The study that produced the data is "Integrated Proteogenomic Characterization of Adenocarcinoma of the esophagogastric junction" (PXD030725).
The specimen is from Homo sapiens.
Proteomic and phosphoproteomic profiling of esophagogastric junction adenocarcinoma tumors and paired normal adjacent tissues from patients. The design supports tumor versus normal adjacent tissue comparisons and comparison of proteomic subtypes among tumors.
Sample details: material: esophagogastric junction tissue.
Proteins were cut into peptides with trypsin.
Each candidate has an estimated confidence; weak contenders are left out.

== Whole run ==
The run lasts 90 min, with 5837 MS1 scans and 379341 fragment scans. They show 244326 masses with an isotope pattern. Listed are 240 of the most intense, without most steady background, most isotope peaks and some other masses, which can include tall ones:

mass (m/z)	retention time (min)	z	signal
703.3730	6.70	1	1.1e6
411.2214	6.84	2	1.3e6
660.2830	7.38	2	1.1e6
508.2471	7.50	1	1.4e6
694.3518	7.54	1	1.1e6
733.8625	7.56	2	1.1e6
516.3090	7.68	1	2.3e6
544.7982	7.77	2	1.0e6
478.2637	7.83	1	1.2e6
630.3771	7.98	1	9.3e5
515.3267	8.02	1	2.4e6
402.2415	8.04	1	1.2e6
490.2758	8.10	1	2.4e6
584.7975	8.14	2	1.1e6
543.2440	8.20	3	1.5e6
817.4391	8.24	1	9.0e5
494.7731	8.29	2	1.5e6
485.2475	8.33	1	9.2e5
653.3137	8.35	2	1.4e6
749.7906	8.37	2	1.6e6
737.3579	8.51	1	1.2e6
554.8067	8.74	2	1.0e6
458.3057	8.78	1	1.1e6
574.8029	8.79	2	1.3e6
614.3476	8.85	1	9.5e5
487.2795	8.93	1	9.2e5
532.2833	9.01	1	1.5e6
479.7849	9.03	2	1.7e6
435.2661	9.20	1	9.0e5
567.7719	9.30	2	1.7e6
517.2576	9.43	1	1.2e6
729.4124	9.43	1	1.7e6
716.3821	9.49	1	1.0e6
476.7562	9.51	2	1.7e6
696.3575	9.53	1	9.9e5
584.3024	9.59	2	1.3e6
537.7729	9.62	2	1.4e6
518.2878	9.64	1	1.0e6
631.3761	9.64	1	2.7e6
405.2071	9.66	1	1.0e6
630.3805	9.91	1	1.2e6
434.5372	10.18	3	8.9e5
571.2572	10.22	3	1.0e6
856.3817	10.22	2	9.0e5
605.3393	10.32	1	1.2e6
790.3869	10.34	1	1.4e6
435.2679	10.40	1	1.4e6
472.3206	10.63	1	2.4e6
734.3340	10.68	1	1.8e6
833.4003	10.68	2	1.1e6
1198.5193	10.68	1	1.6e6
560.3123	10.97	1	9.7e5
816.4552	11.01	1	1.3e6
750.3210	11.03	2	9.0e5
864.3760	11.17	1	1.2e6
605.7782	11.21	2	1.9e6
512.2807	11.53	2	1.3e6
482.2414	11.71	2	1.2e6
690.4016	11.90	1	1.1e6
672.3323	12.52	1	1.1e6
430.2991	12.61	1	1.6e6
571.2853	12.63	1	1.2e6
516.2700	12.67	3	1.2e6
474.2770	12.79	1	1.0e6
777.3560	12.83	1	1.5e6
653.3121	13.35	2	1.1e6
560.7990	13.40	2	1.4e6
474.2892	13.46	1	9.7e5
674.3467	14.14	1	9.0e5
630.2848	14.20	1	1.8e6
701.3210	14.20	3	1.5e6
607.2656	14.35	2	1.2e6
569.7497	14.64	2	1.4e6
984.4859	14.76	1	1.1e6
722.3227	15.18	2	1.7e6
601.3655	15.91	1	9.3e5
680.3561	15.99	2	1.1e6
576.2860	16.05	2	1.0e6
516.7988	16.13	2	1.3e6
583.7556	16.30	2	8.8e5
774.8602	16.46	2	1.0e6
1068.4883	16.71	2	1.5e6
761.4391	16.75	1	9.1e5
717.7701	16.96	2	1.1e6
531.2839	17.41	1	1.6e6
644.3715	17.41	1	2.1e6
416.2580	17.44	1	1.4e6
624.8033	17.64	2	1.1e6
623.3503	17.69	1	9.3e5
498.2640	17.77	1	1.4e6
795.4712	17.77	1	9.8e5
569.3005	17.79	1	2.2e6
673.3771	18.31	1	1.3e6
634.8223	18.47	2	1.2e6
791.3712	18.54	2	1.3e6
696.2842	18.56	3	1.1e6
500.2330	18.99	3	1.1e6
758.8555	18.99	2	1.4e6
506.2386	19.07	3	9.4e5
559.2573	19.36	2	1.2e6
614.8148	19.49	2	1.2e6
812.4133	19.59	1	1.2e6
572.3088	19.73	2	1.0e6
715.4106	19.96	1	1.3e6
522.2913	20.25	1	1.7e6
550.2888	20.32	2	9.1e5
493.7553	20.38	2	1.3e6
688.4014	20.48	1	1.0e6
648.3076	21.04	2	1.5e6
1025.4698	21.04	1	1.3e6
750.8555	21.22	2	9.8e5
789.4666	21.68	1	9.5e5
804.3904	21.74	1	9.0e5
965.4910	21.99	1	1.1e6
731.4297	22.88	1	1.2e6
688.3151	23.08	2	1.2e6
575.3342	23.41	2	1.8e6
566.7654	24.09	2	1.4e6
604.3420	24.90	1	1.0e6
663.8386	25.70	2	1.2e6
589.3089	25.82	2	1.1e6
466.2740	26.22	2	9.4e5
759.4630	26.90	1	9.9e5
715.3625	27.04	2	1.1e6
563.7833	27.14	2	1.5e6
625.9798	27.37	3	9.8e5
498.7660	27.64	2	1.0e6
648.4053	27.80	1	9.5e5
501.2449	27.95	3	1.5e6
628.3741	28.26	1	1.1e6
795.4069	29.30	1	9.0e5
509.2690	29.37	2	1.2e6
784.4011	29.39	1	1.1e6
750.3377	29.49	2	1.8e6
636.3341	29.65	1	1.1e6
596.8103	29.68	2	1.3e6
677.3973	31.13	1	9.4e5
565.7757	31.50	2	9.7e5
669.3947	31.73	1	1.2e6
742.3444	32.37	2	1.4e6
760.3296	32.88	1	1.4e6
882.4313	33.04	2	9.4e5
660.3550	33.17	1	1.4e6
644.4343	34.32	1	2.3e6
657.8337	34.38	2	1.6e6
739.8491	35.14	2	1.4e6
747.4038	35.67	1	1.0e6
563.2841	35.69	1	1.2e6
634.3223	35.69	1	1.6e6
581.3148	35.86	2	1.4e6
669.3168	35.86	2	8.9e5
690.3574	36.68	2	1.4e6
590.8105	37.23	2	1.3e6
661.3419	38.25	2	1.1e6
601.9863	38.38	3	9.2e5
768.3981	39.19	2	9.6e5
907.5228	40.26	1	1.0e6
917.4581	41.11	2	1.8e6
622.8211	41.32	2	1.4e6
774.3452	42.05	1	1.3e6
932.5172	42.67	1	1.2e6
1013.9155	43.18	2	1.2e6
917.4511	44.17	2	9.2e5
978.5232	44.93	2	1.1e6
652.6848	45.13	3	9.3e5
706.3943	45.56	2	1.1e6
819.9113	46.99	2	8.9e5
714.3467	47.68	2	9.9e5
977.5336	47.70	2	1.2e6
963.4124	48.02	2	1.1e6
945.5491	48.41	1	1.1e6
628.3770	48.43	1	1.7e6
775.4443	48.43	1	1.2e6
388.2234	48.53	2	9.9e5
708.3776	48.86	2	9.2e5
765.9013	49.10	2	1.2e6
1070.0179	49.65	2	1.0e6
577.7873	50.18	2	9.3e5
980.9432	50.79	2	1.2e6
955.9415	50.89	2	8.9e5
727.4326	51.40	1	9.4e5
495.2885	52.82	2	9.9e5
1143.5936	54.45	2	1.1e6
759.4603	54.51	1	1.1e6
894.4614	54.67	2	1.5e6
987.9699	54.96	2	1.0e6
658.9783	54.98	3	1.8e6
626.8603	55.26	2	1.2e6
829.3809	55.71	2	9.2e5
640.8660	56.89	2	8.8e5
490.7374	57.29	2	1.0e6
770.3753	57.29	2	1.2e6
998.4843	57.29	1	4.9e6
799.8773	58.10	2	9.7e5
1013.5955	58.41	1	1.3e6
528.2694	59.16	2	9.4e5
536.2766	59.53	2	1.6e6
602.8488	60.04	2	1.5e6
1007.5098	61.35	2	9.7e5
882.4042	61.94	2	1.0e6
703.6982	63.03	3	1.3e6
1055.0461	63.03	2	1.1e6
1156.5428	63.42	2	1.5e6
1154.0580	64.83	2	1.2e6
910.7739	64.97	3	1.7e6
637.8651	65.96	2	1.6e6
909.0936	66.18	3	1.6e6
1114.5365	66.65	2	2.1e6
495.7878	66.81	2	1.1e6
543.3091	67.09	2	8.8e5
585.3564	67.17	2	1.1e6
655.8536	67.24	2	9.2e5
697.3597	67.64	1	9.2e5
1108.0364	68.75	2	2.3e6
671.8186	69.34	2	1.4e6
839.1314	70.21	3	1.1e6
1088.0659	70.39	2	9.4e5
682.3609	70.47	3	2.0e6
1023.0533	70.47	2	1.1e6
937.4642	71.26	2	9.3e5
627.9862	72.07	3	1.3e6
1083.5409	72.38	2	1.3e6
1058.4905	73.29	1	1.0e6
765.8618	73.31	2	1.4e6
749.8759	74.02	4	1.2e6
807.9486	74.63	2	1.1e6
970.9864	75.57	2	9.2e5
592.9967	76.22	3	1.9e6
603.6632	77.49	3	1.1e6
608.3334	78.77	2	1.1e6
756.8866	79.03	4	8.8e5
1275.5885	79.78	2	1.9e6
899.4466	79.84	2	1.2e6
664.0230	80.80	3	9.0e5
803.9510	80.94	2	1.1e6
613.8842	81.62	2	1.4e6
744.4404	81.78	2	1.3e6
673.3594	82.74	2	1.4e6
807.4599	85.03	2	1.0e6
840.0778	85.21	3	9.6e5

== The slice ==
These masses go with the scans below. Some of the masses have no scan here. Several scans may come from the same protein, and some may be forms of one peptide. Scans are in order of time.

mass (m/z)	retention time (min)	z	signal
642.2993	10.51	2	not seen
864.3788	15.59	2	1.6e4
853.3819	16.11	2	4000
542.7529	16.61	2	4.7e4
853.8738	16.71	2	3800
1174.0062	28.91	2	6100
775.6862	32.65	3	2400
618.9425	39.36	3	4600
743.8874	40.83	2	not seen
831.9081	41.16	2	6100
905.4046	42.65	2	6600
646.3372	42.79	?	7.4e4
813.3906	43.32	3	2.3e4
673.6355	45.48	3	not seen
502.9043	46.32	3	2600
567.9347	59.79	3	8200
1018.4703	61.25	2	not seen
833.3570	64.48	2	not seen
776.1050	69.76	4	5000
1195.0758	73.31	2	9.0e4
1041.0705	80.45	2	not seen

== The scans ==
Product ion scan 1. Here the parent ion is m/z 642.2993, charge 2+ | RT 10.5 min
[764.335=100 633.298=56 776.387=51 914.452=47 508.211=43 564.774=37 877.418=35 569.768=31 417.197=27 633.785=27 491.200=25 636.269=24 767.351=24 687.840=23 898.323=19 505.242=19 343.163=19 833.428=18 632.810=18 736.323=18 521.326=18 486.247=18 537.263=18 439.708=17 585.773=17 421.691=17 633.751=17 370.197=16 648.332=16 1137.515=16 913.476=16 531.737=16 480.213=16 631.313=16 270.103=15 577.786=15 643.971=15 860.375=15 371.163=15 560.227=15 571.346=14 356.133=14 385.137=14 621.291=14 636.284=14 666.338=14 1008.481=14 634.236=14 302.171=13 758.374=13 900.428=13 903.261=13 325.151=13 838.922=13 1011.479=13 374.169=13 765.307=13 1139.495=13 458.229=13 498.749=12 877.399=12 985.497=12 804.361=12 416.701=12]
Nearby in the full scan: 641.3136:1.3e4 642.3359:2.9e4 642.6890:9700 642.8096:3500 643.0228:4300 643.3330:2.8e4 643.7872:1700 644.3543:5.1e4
Matched peaks: 648.332 is y5; 776.387 is y6; 564.774 is y10(2+); 270.103 is b3; 371.163 is b4; 508.211 is b5; 636.269 is b6; 764.335 is b7; 877.418 is b8; 1137.515 is b10; 631.313 is y5-17; 758.374 is y6-18; 498.749 is y8-18(2+); 860.375 is b8-17; 633.298 is precursor-18(2+); 633.785 is precursor-17(2+); 374.169 is internal-LME
Top candidate: [Delta:H(2)C(2)]-EGGTHQQLMEK (90%)

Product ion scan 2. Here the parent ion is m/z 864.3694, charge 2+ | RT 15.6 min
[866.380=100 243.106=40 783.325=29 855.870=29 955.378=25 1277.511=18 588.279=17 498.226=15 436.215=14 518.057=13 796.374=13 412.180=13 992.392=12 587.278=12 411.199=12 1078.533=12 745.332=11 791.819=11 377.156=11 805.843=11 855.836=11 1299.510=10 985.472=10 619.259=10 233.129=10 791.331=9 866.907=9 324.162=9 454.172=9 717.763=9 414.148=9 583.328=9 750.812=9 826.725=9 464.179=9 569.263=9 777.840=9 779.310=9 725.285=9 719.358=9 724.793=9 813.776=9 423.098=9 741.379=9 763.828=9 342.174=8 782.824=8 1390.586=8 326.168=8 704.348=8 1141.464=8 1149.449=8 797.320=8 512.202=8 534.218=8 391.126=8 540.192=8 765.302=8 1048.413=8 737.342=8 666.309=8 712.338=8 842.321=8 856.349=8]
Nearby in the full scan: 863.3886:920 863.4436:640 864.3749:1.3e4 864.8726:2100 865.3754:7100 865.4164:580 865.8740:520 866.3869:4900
Matched peaks: 540.192 is y4; 725.285 is y6; 955.378 is y8; 1141.464 is y10; 243.106 is b3; 587.278 is b7; 411.199 is b5-18; 412.180 is b5-17; 498.226 is b6-18; 569.263 is b7-18; 985.472 is b11-18; 855.870 is precursor-17(2+)
Top candidate: GQGSVSASVTEGQQNEQ + a sodium ion in place of a proton (+21.982 Da) (site open) (40%) or something else (60%)

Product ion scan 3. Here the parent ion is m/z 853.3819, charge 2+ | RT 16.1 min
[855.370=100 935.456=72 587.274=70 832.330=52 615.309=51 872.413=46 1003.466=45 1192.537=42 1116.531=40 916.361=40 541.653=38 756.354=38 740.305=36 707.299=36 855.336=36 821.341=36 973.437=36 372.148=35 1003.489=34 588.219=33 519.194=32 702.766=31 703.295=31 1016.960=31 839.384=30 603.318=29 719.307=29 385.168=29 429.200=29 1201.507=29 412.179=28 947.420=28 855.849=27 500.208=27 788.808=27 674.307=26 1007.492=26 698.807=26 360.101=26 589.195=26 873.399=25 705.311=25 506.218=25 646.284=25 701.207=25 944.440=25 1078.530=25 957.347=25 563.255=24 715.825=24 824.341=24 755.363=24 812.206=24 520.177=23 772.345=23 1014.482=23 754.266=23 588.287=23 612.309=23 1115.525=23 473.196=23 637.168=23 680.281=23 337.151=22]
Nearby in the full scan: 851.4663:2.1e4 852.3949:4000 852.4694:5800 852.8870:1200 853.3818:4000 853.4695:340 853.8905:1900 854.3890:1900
Matched peaks: 646.284 is y5; 703.295 is y6; 832.330 is y7; 429.200 is b5; 587.274 is b7; 674.307 is b8; 1003.466 is b11; 372.148 is y3-18; 500.208 is y4-18; 916.361 is y8-17; 412.179 is b5-17; 755.363 is b9-18; 756.354 is b9-17
Top candidate: GQGSVSASVTEGQQNEQ (90%)

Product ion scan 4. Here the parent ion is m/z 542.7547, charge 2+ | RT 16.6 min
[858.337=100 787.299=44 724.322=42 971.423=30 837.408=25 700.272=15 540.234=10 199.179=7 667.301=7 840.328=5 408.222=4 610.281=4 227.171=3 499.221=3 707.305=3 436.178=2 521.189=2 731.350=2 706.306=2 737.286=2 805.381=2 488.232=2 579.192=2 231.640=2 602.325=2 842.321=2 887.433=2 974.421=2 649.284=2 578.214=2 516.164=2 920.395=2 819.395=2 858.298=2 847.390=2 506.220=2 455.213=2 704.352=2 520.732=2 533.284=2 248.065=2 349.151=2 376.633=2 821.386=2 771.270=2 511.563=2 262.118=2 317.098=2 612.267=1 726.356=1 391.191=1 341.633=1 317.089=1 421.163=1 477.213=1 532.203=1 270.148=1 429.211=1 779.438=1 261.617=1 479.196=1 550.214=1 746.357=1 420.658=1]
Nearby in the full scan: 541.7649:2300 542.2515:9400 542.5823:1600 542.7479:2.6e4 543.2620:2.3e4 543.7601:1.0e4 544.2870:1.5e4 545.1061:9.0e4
Matched peaks: 540.234 is y4; 700.272 is y5; 787.299 is y6; 858.337 is y7; 971.423 is y8; 227.171 is b2; 436.178 is y3-17; 261.617 is y4-18(2+); 341.633 is y5-18(2+); 840.328 is y7-18; 420.658 is y7-18(2+); 421.163 is y7-17(2+); 477.213 is y8-18(2+); 199.179 is a2
Top candidate: ILASC[Carbamidomethyl]SYDR (99%)

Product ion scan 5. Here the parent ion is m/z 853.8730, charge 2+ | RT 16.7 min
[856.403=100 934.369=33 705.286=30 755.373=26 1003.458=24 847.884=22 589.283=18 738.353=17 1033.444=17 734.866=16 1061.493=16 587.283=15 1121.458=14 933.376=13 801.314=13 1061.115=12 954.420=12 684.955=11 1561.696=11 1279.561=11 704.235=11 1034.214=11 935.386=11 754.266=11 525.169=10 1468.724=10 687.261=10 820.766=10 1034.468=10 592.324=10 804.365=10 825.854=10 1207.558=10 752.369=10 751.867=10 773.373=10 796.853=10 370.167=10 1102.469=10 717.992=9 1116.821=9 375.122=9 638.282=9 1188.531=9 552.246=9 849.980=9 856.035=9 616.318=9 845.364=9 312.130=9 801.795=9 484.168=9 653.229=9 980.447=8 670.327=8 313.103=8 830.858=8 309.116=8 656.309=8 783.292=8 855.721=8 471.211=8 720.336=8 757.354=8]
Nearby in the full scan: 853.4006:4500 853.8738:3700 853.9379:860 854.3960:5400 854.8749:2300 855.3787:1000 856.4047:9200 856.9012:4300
Matched peaks: 934.369 is y8; 1033.444 is y9; 587.283 is b7; 773.373 is b9; 1003.458 is b11; 1188.531 is b13; 687.261 is y6-17; 1102.469 is y10-18; 312.130 is b4-18; 656.309 is b8-18; 755.373 is b9-18; 856.403 is b10-18; 845.364 is precursor-17(2+)
Top candidate: GQGSVSASVTEGQQN[Deamidated]EQ (55%) or GQGSVSASVTEGQQ[Deamidated]NEQ (10%) or GQGSVSASVTEGQQNEQ[Deamidated] (10%) or something else (25%)

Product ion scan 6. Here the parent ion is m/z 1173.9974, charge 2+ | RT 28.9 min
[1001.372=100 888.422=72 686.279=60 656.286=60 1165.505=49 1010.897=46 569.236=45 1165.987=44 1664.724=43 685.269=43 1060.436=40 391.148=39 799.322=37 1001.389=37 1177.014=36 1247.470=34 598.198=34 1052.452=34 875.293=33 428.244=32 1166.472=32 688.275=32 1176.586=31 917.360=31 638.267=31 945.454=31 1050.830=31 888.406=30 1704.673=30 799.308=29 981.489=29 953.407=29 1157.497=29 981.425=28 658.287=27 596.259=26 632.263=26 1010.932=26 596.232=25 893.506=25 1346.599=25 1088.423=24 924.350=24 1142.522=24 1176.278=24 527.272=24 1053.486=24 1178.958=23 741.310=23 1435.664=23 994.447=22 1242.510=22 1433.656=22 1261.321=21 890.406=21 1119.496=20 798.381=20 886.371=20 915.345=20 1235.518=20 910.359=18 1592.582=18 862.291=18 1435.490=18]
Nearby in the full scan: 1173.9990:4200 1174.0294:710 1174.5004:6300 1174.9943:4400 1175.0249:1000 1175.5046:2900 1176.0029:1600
Matched peaks: 685.269 is y6; 799.308 is y7; 1001.372 is y9; 1242.510 is y11; 1704.673 is y15; 1010.897 is y18(2+); 1060.436 is y19(2+); 428.244 is b4; 888.422 is b8; 945.454 is b9; 1346.599 is b12; 1433.656 is b13; 1165.505 is precursor-17(2+)
Top candidate: VQVTSQNMGC[Carbamidomethyl]QISDNPC[Carbamidomethyl]GNTH (99%)

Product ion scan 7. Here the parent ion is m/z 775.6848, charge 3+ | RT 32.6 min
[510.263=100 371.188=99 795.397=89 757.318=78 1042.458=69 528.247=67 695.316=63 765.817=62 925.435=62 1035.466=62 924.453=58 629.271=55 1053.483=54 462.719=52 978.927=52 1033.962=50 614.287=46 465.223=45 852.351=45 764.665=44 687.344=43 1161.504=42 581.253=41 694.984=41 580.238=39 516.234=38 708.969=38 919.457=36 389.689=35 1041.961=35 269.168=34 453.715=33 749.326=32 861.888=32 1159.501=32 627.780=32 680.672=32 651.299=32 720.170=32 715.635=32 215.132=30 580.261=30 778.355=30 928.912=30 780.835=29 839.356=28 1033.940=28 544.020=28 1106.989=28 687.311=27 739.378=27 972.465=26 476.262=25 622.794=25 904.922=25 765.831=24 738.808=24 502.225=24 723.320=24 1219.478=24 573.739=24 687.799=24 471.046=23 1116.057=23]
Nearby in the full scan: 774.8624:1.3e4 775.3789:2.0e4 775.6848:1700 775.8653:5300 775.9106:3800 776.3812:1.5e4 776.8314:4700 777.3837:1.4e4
Matched peaks: 510.263 is y4; 795.397 is y7; 924.453 is y8; 462.719 is y8(2+); 1053.483 is y9; 1041.961 is y17(2+); 371.188 is b3; 465.223 is b7(2+); 1159.501 is b9; 580.238 is b9(2+); 765.831 is b12(2+); 389.689 is y7-17(2+); 453.715 is y8-18(2+); 1035.466 is y9-18; 627.780 is b10-18(2+); 757.318 is b12-17(2+); 1042.458 is y17(2+) M+1
Top candidate: LEQWEKDDDIEEGDLPEHK (90%)

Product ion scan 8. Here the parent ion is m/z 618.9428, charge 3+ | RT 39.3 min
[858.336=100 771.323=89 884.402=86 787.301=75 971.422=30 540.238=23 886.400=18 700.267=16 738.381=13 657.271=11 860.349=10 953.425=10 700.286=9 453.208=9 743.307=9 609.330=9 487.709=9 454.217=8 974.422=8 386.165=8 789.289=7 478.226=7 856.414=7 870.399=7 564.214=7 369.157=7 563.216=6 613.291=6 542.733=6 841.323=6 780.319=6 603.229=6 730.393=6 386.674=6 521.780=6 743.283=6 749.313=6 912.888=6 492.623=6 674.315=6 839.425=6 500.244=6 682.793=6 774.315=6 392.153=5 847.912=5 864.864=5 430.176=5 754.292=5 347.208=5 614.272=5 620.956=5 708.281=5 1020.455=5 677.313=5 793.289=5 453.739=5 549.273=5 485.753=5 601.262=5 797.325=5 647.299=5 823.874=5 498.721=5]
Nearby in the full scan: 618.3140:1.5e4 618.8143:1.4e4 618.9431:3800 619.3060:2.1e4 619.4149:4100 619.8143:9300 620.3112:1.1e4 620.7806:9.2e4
Against scan 4, this peptide measures about 770.31 Da heavier. Recurring here: scan 4's y4, y5, y6, y7 and y8.
Matched peaks: 453.208 is y3; 540.238 is y4; 700.267 is y5; 787.301 is y6; 858.336 is y7; 971.422 is y8; 823.874 is y14(2+); 657.271 is b6; 771.323 is b7; 386.165 is b7(2+); 884.402 is b8; 841.323 is y7-17; 754.292 is b7-17; 856.414 is a8
Top candidate: AHPMYGNILASC[Carbamidomethyl]SYDR (99%)

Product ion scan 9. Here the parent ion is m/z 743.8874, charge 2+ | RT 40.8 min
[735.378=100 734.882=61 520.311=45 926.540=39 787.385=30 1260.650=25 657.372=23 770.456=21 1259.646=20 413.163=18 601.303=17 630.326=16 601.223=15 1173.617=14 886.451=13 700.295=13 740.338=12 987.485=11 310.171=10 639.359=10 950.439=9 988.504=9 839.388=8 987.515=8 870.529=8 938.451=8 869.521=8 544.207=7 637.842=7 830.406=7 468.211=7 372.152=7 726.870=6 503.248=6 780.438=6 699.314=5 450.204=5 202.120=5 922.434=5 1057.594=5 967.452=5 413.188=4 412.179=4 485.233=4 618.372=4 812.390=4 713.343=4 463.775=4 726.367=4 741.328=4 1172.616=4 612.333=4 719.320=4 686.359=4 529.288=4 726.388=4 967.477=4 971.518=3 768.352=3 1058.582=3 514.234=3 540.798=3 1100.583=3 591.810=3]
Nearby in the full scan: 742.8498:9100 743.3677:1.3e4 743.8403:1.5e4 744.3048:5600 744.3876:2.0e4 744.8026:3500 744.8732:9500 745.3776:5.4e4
Matched peaks: 310.171 is y2; 520.311 is y4; 657.372 is y5; 770.456 is y6; 869.521 is y7; 926.540 is y8; 463.775 is y8(2+); 1057.594 is y9; 529.288 is y9(2+); 1172.616 is y10; 1259.646 is y11; 630.326 is y11(2+); 830.406 is b8; 967.477 is b9; 412.179 is b4-18; 413.163 is b4-17; 544.207 is b5-17; 601.223 is b6-17; 699.314 is b7-18; 700.295 is b7-17; 812.390 is b8-18; 950.439 is b9-17; 734.882 is precursor-18(2+); 735.378 is precursor-17(2+); 870.529 is y7 M+1; 1260.650 is y11 M+1
Top candidate: QVSDMGVIHPLYK (99%)

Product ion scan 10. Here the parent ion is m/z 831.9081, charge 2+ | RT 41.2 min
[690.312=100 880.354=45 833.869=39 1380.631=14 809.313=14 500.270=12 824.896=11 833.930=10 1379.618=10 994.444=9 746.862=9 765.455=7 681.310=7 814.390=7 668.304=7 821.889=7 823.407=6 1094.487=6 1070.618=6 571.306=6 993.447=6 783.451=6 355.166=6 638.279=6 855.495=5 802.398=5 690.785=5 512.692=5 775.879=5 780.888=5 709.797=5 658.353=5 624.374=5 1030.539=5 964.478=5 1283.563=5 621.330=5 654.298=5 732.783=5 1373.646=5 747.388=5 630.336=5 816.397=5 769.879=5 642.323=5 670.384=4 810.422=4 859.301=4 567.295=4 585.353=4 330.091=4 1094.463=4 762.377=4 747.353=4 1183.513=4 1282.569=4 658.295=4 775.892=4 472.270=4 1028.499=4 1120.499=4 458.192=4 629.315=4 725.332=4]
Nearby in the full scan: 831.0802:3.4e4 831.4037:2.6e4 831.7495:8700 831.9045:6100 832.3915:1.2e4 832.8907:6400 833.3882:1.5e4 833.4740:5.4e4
Matched peaks: 809.313 is y7; 880.354 is y8; 993.447 is y9; 1094.487 is y10; 1282.569 is y12; 1379.618 is y13; 690.312 is y13(2+); 746.862 is y14(2+); 670.384 is b7; 783.451 is b8; 458.192 is y4-17; 681.310 is y13-18(2+); 765.455 is b8-18; 823.407 is precursor-17(2+); 500.270 is internal-PTSTI; 571.306 is internal-PTSTIA; 1283.563 is y12 M+1; 1380.631 is y13 M+1
Top candidate: IGLPTSTIASC[Carbamidomethyl]SQDGR (90%)

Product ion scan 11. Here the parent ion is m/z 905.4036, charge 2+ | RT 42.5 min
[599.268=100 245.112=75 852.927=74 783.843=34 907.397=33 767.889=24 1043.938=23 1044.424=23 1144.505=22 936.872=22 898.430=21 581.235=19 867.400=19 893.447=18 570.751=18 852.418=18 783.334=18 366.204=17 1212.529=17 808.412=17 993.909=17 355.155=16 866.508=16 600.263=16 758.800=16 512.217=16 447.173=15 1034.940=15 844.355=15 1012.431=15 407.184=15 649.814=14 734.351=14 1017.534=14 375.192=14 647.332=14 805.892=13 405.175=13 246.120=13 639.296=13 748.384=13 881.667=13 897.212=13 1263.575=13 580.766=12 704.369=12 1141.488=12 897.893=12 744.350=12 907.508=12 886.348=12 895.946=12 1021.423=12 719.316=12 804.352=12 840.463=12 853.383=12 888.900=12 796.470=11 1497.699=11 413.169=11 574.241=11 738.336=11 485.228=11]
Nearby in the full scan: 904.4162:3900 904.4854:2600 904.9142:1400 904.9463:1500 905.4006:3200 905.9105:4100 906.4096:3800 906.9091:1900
Matched peaks: 245.112 is y2; 599.268 is y6; 1012.431 is b8; 570.751 is b9(2+); 783.334 is b14(2+); 413.169 is y4-18
Top candidate: KGC[Carbamidomethyl]YWAM[Oxidation]VQAPADAPE (90%)

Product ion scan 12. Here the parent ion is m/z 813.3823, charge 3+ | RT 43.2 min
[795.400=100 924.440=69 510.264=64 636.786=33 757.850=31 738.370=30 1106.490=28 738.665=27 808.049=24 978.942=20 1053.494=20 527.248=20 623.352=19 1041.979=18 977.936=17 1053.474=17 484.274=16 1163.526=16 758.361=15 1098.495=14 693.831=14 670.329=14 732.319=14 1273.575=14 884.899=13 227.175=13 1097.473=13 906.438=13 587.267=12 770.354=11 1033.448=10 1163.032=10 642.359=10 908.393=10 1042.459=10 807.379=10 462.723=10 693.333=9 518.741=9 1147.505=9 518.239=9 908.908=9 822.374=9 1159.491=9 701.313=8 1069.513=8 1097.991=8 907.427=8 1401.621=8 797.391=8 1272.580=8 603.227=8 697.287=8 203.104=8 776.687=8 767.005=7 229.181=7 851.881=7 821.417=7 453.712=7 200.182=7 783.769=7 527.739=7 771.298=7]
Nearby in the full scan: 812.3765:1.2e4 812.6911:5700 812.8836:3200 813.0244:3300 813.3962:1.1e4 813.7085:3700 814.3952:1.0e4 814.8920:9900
Relative to scan 7, the neutral mass is about 113.09 Da heavier. Shared peaks include scan 7's y4, y7, y8, y8(2+), y9 and y17(2+). Moved by the same mass, divided by the ion's charge: scan 7's b3 to 484.274 (b4 here), b9 to 1272.580 (b10 here), b9(2+) to 636.786 (b10(2+) here), b12(2+) to 822.374 (b13(2+) here).
Matched peaks: 510.264 is y4; 623.352 is y5; 738.370 is y6; 795.400 is y7; 924.440 is y8; 462.723 is y8(2+); 1053.494 is y9; 527.248 is y9(2+); 884.899 is y15(2+); 977.936 is y16(2+); 1041.979 is y17(2+); 1106.490 is y18(2+); 1163.032 is y19(2+); 227.175 is b2; 484.274 is b4; 1272.580 is b10; 636.786 is b10(2+); 693.333 is b11(2+); 757.850 is b12(2+); 822.374 is b13(2+); 908.393 is b15(2+); 906.438 is y8-18; 907.427 is y8-17; 453.712 is y8-18(2+); 518.239 is y9-18(2+); 518.741 is y9-17(2+); 1033.448 is y17-17(2+); 1097.473 is y18-18(2+); 1097.991 is y18-17(2+); 807.379 is precursor-18(3+); 693.831 is b11(2+) M+1; 1098.495 is y18-17(2+) M+1; 1163.526 is y19(2+) M+1
Top candidate: LLEQWEKDDDIEEGDLPEHK (99%)

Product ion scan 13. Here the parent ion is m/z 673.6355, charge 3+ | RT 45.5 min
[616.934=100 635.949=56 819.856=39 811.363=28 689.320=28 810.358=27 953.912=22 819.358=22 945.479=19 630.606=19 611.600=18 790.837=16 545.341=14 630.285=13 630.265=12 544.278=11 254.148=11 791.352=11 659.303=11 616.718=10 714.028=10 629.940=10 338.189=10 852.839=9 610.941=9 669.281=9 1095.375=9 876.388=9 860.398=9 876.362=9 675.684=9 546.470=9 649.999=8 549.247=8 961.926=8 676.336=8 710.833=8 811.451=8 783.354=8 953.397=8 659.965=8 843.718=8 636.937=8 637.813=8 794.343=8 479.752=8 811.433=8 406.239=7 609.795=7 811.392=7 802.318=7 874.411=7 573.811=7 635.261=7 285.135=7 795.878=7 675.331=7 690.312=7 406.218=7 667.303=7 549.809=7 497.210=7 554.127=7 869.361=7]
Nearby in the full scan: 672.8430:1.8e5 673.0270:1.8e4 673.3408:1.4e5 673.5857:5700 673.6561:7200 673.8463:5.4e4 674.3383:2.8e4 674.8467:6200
Matched peaks: 545.341 is y5; 811.451 is y7; 406.218 is y7(2+); 479.752 is y8(2+); 544.278 is y9(2+); 609.795 is y10(2+); 710.833 is y12(2+); 790.837 is y13(2+); 819.358 is y14(2+); 876.388 is y15(2+); 616.934 is y16(3+); 953.397 is y17(2+); 810.358 is y14-18(2+); 819.856 is y14(2+) M+1
Top candidate: IGPNGC[Carbamidomethyl]DSMEFHESGLLR (99%)

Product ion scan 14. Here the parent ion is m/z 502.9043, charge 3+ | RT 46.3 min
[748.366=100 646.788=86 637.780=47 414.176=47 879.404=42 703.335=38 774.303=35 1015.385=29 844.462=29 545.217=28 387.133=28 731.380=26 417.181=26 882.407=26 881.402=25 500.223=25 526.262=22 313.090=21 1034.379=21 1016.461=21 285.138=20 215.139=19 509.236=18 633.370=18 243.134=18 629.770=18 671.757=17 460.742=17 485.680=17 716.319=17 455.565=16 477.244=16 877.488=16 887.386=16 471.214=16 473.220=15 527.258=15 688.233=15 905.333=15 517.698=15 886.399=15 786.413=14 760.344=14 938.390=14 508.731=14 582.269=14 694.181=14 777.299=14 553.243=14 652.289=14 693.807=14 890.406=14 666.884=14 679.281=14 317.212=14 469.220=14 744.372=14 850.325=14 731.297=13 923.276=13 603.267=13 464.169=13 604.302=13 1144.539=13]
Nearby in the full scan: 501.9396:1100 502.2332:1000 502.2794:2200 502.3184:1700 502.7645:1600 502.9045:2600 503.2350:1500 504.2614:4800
Matched peaks: 748.366 is y7; 879.404 is y8; 1016.461 is y9; 508.731 is y9(2+); 582.269 is y10(2+); 646.788 is y11(2+); 703.335 is y12(2+); 215.139 is b2; 500.223 is y9-17(2+); 637.780 is y11-18(2+); 414.176 is internal-EFH; 527.258 is internal-IEFH; 545.217 is internal-EFHM
Top candidate: TIEFHMGGNMELK (99%)

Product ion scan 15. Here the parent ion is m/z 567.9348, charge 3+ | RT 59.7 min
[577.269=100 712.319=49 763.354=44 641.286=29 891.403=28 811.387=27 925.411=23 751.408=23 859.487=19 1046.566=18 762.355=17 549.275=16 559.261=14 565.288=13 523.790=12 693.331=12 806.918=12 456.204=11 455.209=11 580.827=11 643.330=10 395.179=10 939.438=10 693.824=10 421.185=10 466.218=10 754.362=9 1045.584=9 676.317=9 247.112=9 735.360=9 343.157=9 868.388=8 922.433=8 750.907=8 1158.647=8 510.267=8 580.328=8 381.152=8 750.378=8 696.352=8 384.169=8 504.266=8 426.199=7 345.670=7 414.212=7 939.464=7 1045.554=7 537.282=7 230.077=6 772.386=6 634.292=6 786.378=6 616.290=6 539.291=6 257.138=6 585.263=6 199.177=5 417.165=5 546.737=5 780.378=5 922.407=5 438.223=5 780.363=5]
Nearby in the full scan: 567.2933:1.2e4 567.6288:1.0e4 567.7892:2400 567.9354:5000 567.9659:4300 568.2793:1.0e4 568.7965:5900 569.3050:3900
Matched peaks: 247.112 is y2; 384.169 is y3; 455.209 is y4; 641.286 is y5; 712.319 is y6; 811.387 is y7; 939.438 is y8; 754.362 is y13(2+); 381.152 is b4; 577.269 is b6; 763.354 is b7; 891.403 is b8; 922.433 is y8-17; 559.261 is b6-18; 549.275 is a6; 735.360 is a7; 395.179 is internal-WAH; 414.212 is internal-VWQ; 421.185 is internal-HEGP; 466.218 is internal-AWAH
Top candidate: GHEGPVWQVAWAHPM (99%)

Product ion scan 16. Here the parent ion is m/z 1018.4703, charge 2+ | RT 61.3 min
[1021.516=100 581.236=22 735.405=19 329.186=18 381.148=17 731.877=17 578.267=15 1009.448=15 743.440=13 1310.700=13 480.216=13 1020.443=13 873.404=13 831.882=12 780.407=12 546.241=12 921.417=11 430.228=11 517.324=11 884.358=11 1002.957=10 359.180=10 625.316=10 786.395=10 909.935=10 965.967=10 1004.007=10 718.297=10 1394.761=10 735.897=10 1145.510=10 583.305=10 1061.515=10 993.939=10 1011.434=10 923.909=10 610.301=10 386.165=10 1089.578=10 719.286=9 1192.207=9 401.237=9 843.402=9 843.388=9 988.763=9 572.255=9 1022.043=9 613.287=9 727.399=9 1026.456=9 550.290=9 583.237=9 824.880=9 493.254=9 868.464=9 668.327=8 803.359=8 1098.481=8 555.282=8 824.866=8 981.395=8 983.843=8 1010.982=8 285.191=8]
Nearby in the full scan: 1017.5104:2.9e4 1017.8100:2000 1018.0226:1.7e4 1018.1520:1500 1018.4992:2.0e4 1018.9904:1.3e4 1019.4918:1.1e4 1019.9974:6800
Compared with scan 15, the neutral mass is about 334.14 Da heavier. Recurring here: that scan's b4. Shifted by that mass, divided by the ion's charge: that scan's y3 to 718.297 (y6 here), y7 to 1145.510 (y10 here), y13(2+) to 921.417 (y16(2+) here).
Matched peaks: 581.236 is y5; 718.297 is y6; 1145.510 is y10; 921.417 is y16(2+); 381.148 is b4; 1061.515 is b10; 923.909 is b16(2+); 873.404 is b8-18; 1009.448 is precursor-18(2+)
Top candidate: GHEGPVWQVAWAHPMYGN (70%) or something else (30%)

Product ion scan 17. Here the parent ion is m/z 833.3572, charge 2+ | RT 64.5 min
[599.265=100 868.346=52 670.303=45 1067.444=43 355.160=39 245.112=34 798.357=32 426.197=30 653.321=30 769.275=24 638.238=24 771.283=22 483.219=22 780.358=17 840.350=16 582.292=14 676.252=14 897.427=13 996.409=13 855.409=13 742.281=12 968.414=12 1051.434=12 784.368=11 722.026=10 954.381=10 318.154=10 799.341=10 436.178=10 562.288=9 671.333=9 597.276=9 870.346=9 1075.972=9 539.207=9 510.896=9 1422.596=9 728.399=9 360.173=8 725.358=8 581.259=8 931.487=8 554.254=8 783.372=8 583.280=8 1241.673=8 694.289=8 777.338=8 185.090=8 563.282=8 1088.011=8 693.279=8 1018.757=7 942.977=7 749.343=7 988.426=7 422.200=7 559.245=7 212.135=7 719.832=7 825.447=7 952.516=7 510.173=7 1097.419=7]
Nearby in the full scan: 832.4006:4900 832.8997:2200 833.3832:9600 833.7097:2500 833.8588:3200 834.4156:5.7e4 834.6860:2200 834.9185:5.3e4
Against scan 11, this peptide measures about 144.09 Da lighter. Shared peaks include that scan's y2 and y6. Shifted by that mass: that scan's b8 to 868.346 (b7 here).
Matched peaks: 245.112 is y2; 599.265 is y6; 670.303 is y7; 798.357 is y8; 897.427 is y9; 638.238 is b5; 769.275 is b6; 868.346 is b7; 996.409 is b8; 1067.444 is b9; 581.259 is y6-18; 780.358 is y8-18; 840.350 is a7; 968.414 is a8; 355.160 is internal-APAD
Top candidate: GC[Carbamidomethyl]YWAMVQAPADAPE (90%)

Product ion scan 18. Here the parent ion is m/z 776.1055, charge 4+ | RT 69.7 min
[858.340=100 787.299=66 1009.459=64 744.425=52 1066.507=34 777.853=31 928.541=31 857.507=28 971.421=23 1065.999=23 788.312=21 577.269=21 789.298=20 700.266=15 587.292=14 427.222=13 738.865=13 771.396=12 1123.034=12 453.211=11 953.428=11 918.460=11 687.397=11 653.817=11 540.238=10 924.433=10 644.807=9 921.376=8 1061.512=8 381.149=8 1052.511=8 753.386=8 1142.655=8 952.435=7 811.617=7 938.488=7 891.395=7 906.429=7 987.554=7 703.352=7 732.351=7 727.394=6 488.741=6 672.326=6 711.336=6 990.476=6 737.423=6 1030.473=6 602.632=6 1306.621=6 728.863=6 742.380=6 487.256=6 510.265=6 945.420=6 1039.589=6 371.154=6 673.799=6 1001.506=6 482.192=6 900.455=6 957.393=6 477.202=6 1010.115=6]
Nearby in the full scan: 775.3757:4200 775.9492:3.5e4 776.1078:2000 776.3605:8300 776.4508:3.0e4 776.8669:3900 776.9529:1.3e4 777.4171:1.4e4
Relative to scan 8, the neutral mass is about 1246.59 Da heavier. Recurring here: that scan's y3, y4, y5, y6, y7 and y8. Shifted by that mass, divided by the ion's charge: scan 8's b7(2+) to 1009.459 (b18(2+) here).
Matched peaks: 453.211 is y3; 540.238 is y4; 700.266 is y5; 787.299 is y6; 858.340 is y7; 971.421 is y8; 381.149 is b4; 577.269 is b6; 891.395 is b8; 990.476 is b9; 1061.512 is b10; 952.435 is b17(2+); 1009.459 is b18(2+); 1065.999 is b19(2+); 477.202 is y8-18(2+); 1066.507 is y9-18
Top candidate: GHEGPVWQVAWAHPMYGNILASC[Carbamidomethyl]SYDR (99%)

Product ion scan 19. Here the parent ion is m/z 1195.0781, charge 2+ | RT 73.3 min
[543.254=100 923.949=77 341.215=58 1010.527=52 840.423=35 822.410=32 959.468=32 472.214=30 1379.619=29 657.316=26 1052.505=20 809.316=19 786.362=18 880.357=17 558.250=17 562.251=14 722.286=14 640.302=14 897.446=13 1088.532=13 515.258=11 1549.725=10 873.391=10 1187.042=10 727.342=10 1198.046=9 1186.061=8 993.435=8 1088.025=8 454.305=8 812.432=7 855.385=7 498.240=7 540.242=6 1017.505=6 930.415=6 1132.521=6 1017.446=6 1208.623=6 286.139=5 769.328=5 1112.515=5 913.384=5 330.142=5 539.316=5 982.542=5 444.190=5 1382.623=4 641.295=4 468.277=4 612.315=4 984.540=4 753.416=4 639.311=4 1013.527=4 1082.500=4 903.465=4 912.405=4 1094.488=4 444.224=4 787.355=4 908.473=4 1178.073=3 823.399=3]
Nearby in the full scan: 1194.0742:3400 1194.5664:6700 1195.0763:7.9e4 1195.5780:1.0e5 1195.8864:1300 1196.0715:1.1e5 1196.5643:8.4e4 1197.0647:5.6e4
Compared with scan 10, the neutral mass is about 726.34 Da heavier. The peaks in common include scan 10's y7, y8, y9, y10 and y13.
Matched peaks: 562.251 is y5; 722.286 is y6; 809.316 is y7; 880.357 is y8; 993.435 is y9; 1094.488 is y10; 1379.619 is y13; 1549.725 is y15; 923.949 is y18(2+); 959.468 is y19(2+); 1052.505 is y20(2+); 1088.025 is y21(2+); 286.139 is b3; 472.214 is b4; 543.254 is b5; 640.302 is b6; 727.342 is b7; 840.423 is b8; 897.446 is b9; 1010.527 is b10; 1208.623 is b12; 330.142 is y3-17; 823.399 is y16-17(2+); 822.410 is b8-18; 444.224 is a4; 515.258 is a5; 612.315 is a6; 812.432 is a8; 1186.061 is precursor-18(2+); 468.277 is internal-PSIGL; 1088.532 is y21(2+) M+1
Top candidate: DVAWAPSIGLPTSTIASC[Carbamidomethyl]SQDGR (99%)

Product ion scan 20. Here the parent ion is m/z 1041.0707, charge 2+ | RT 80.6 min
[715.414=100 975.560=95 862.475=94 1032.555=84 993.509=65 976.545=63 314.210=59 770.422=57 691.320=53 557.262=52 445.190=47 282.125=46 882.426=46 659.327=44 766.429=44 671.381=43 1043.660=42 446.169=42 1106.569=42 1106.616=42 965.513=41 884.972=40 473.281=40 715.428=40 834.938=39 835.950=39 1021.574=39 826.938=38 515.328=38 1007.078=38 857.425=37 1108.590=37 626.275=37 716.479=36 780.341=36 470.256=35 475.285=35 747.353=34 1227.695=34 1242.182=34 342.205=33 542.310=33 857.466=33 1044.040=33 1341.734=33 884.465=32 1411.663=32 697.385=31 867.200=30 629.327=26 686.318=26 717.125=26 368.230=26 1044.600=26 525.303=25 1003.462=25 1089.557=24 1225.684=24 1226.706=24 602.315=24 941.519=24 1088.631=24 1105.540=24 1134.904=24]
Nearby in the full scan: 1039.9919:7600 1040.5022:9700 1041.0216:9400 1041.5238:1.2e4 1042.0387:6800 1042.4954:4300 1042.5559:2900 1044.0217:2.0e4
Matched peaks: 473.281 is y5; 602.315 is y6; 715.414 is y7; 862.475 is y8; 975.560 is y9; 1088.631 is y10; 1225.684 is y11; 770.422 is y14(2+); 834.938 is y15(2+); 884.465 is y16(2+); 314.210 is b3; 542.310 is b5; 993.509 is b9; 1106.569 is b10; 697.385 is y7-18; 1089.557 is b10-17; 1032.555 is precursor-17(2+); 470.256 is internal-LVEQ; 884.972 is y16(2+) M+1
Top candidate: LSLVEQADHILFLEGGAIR (99%)

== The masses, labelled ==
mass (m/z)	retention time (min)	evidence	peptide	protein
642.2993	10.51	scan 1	[Delta:H(2)C(2)]-EGGTHQQLMEK	TAP1
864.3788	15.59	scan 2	GQGSVSASVTEGQQNEQ with a sodium ion in place of a proton (+21.982 Da); the site is not settled (only a guess)	SEC13, if the peptide is right
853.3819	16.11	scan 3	GQGSVSASVTEGQQNEQ	SEC13
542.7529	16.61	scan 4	ILASC[Carbamidomethyl]SYDR	SEC13
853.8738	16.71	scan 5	GQGSVSASVTEGQQN[Deamidated]EQ (uncertain)	SEC13, if the peptide is right
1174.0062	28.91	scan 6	VQVTSQNMGC[Carbamidomethyl]QISDNPC[Carbamidomethyl]GNTH	SGCB
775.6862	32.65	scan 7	LEQWEKDDDIEEGDLPEHK	MESD
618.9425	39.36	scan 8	AHPMYGNILASC[Carbamidomethyl]SYDR	SEC13
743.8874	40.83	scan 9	QVSDMGVIHPLYK	SGCB
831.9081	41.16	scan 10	IGLPTSTIASC[Carbamidomethyl]SQDGR	SEC13
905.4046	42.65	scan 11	KGC[Carbamidomethyl]YWAM[Oxidation]VQAPADAPE	TAP1
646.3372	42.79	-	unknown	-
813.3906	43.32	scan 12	LLEQWEKDDDIEEGDLPEHK	MESD
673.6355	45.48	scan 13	IGPNGC[Carbamidomethyl]DSMEFHESGLLR	SGCB
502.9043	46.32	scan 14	TIEFHMGGNMELK	SGCB
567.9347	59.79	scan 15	GHEGPVWQVAWAHPM	SEC13
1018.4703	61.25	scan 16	GHEGPVWQVAWAHPMYGN (uncertain)	SEC13, if the peptide is right
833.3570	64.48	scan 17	GC[Carbamidomethyl]YWAMVQAPADAPE	TAP1
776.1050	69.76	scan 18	GHEGPVWQVAWAHPMYGNILASC[Carbamidomethyl]SYDR	SEC13
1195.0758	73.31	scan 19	DVAWAPSIGLPTSTIASC[Carbamidomethyl]SQDGR	SEC13
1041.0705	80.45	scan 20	LSLVEQADHILFLEGGAIR	TAP1

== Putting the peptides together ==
- Scans 1, 11, 17 and 20: 4 peptides of Antigen peptide transporter 1 (TAP1, Q03518). These scans cover residues 703-748 of its 748 residues.
- Scans 3, 4, 8, 10, 15, 18 and 19: 7 peptides of Protein SEC13 homolog (SEC13, P55735). These scans cover residues 55-81, 217-239 and 306-322 of its 322 residues. Scans 2, 5 and 16 may belong here too.
- Scans 6, 9, 13 and 14: 4 peptides of Beta-sarcoglycan (SGCB, Q16585). These scans cover residues 92-109, 112-124, 238-250 and 298-318 of its 318 residues.
- Scans 7 and 12: 2 peptides of LRP chaperone MESD (MESD, Q14696). These scans cover residues 66-85 of its 234 residues.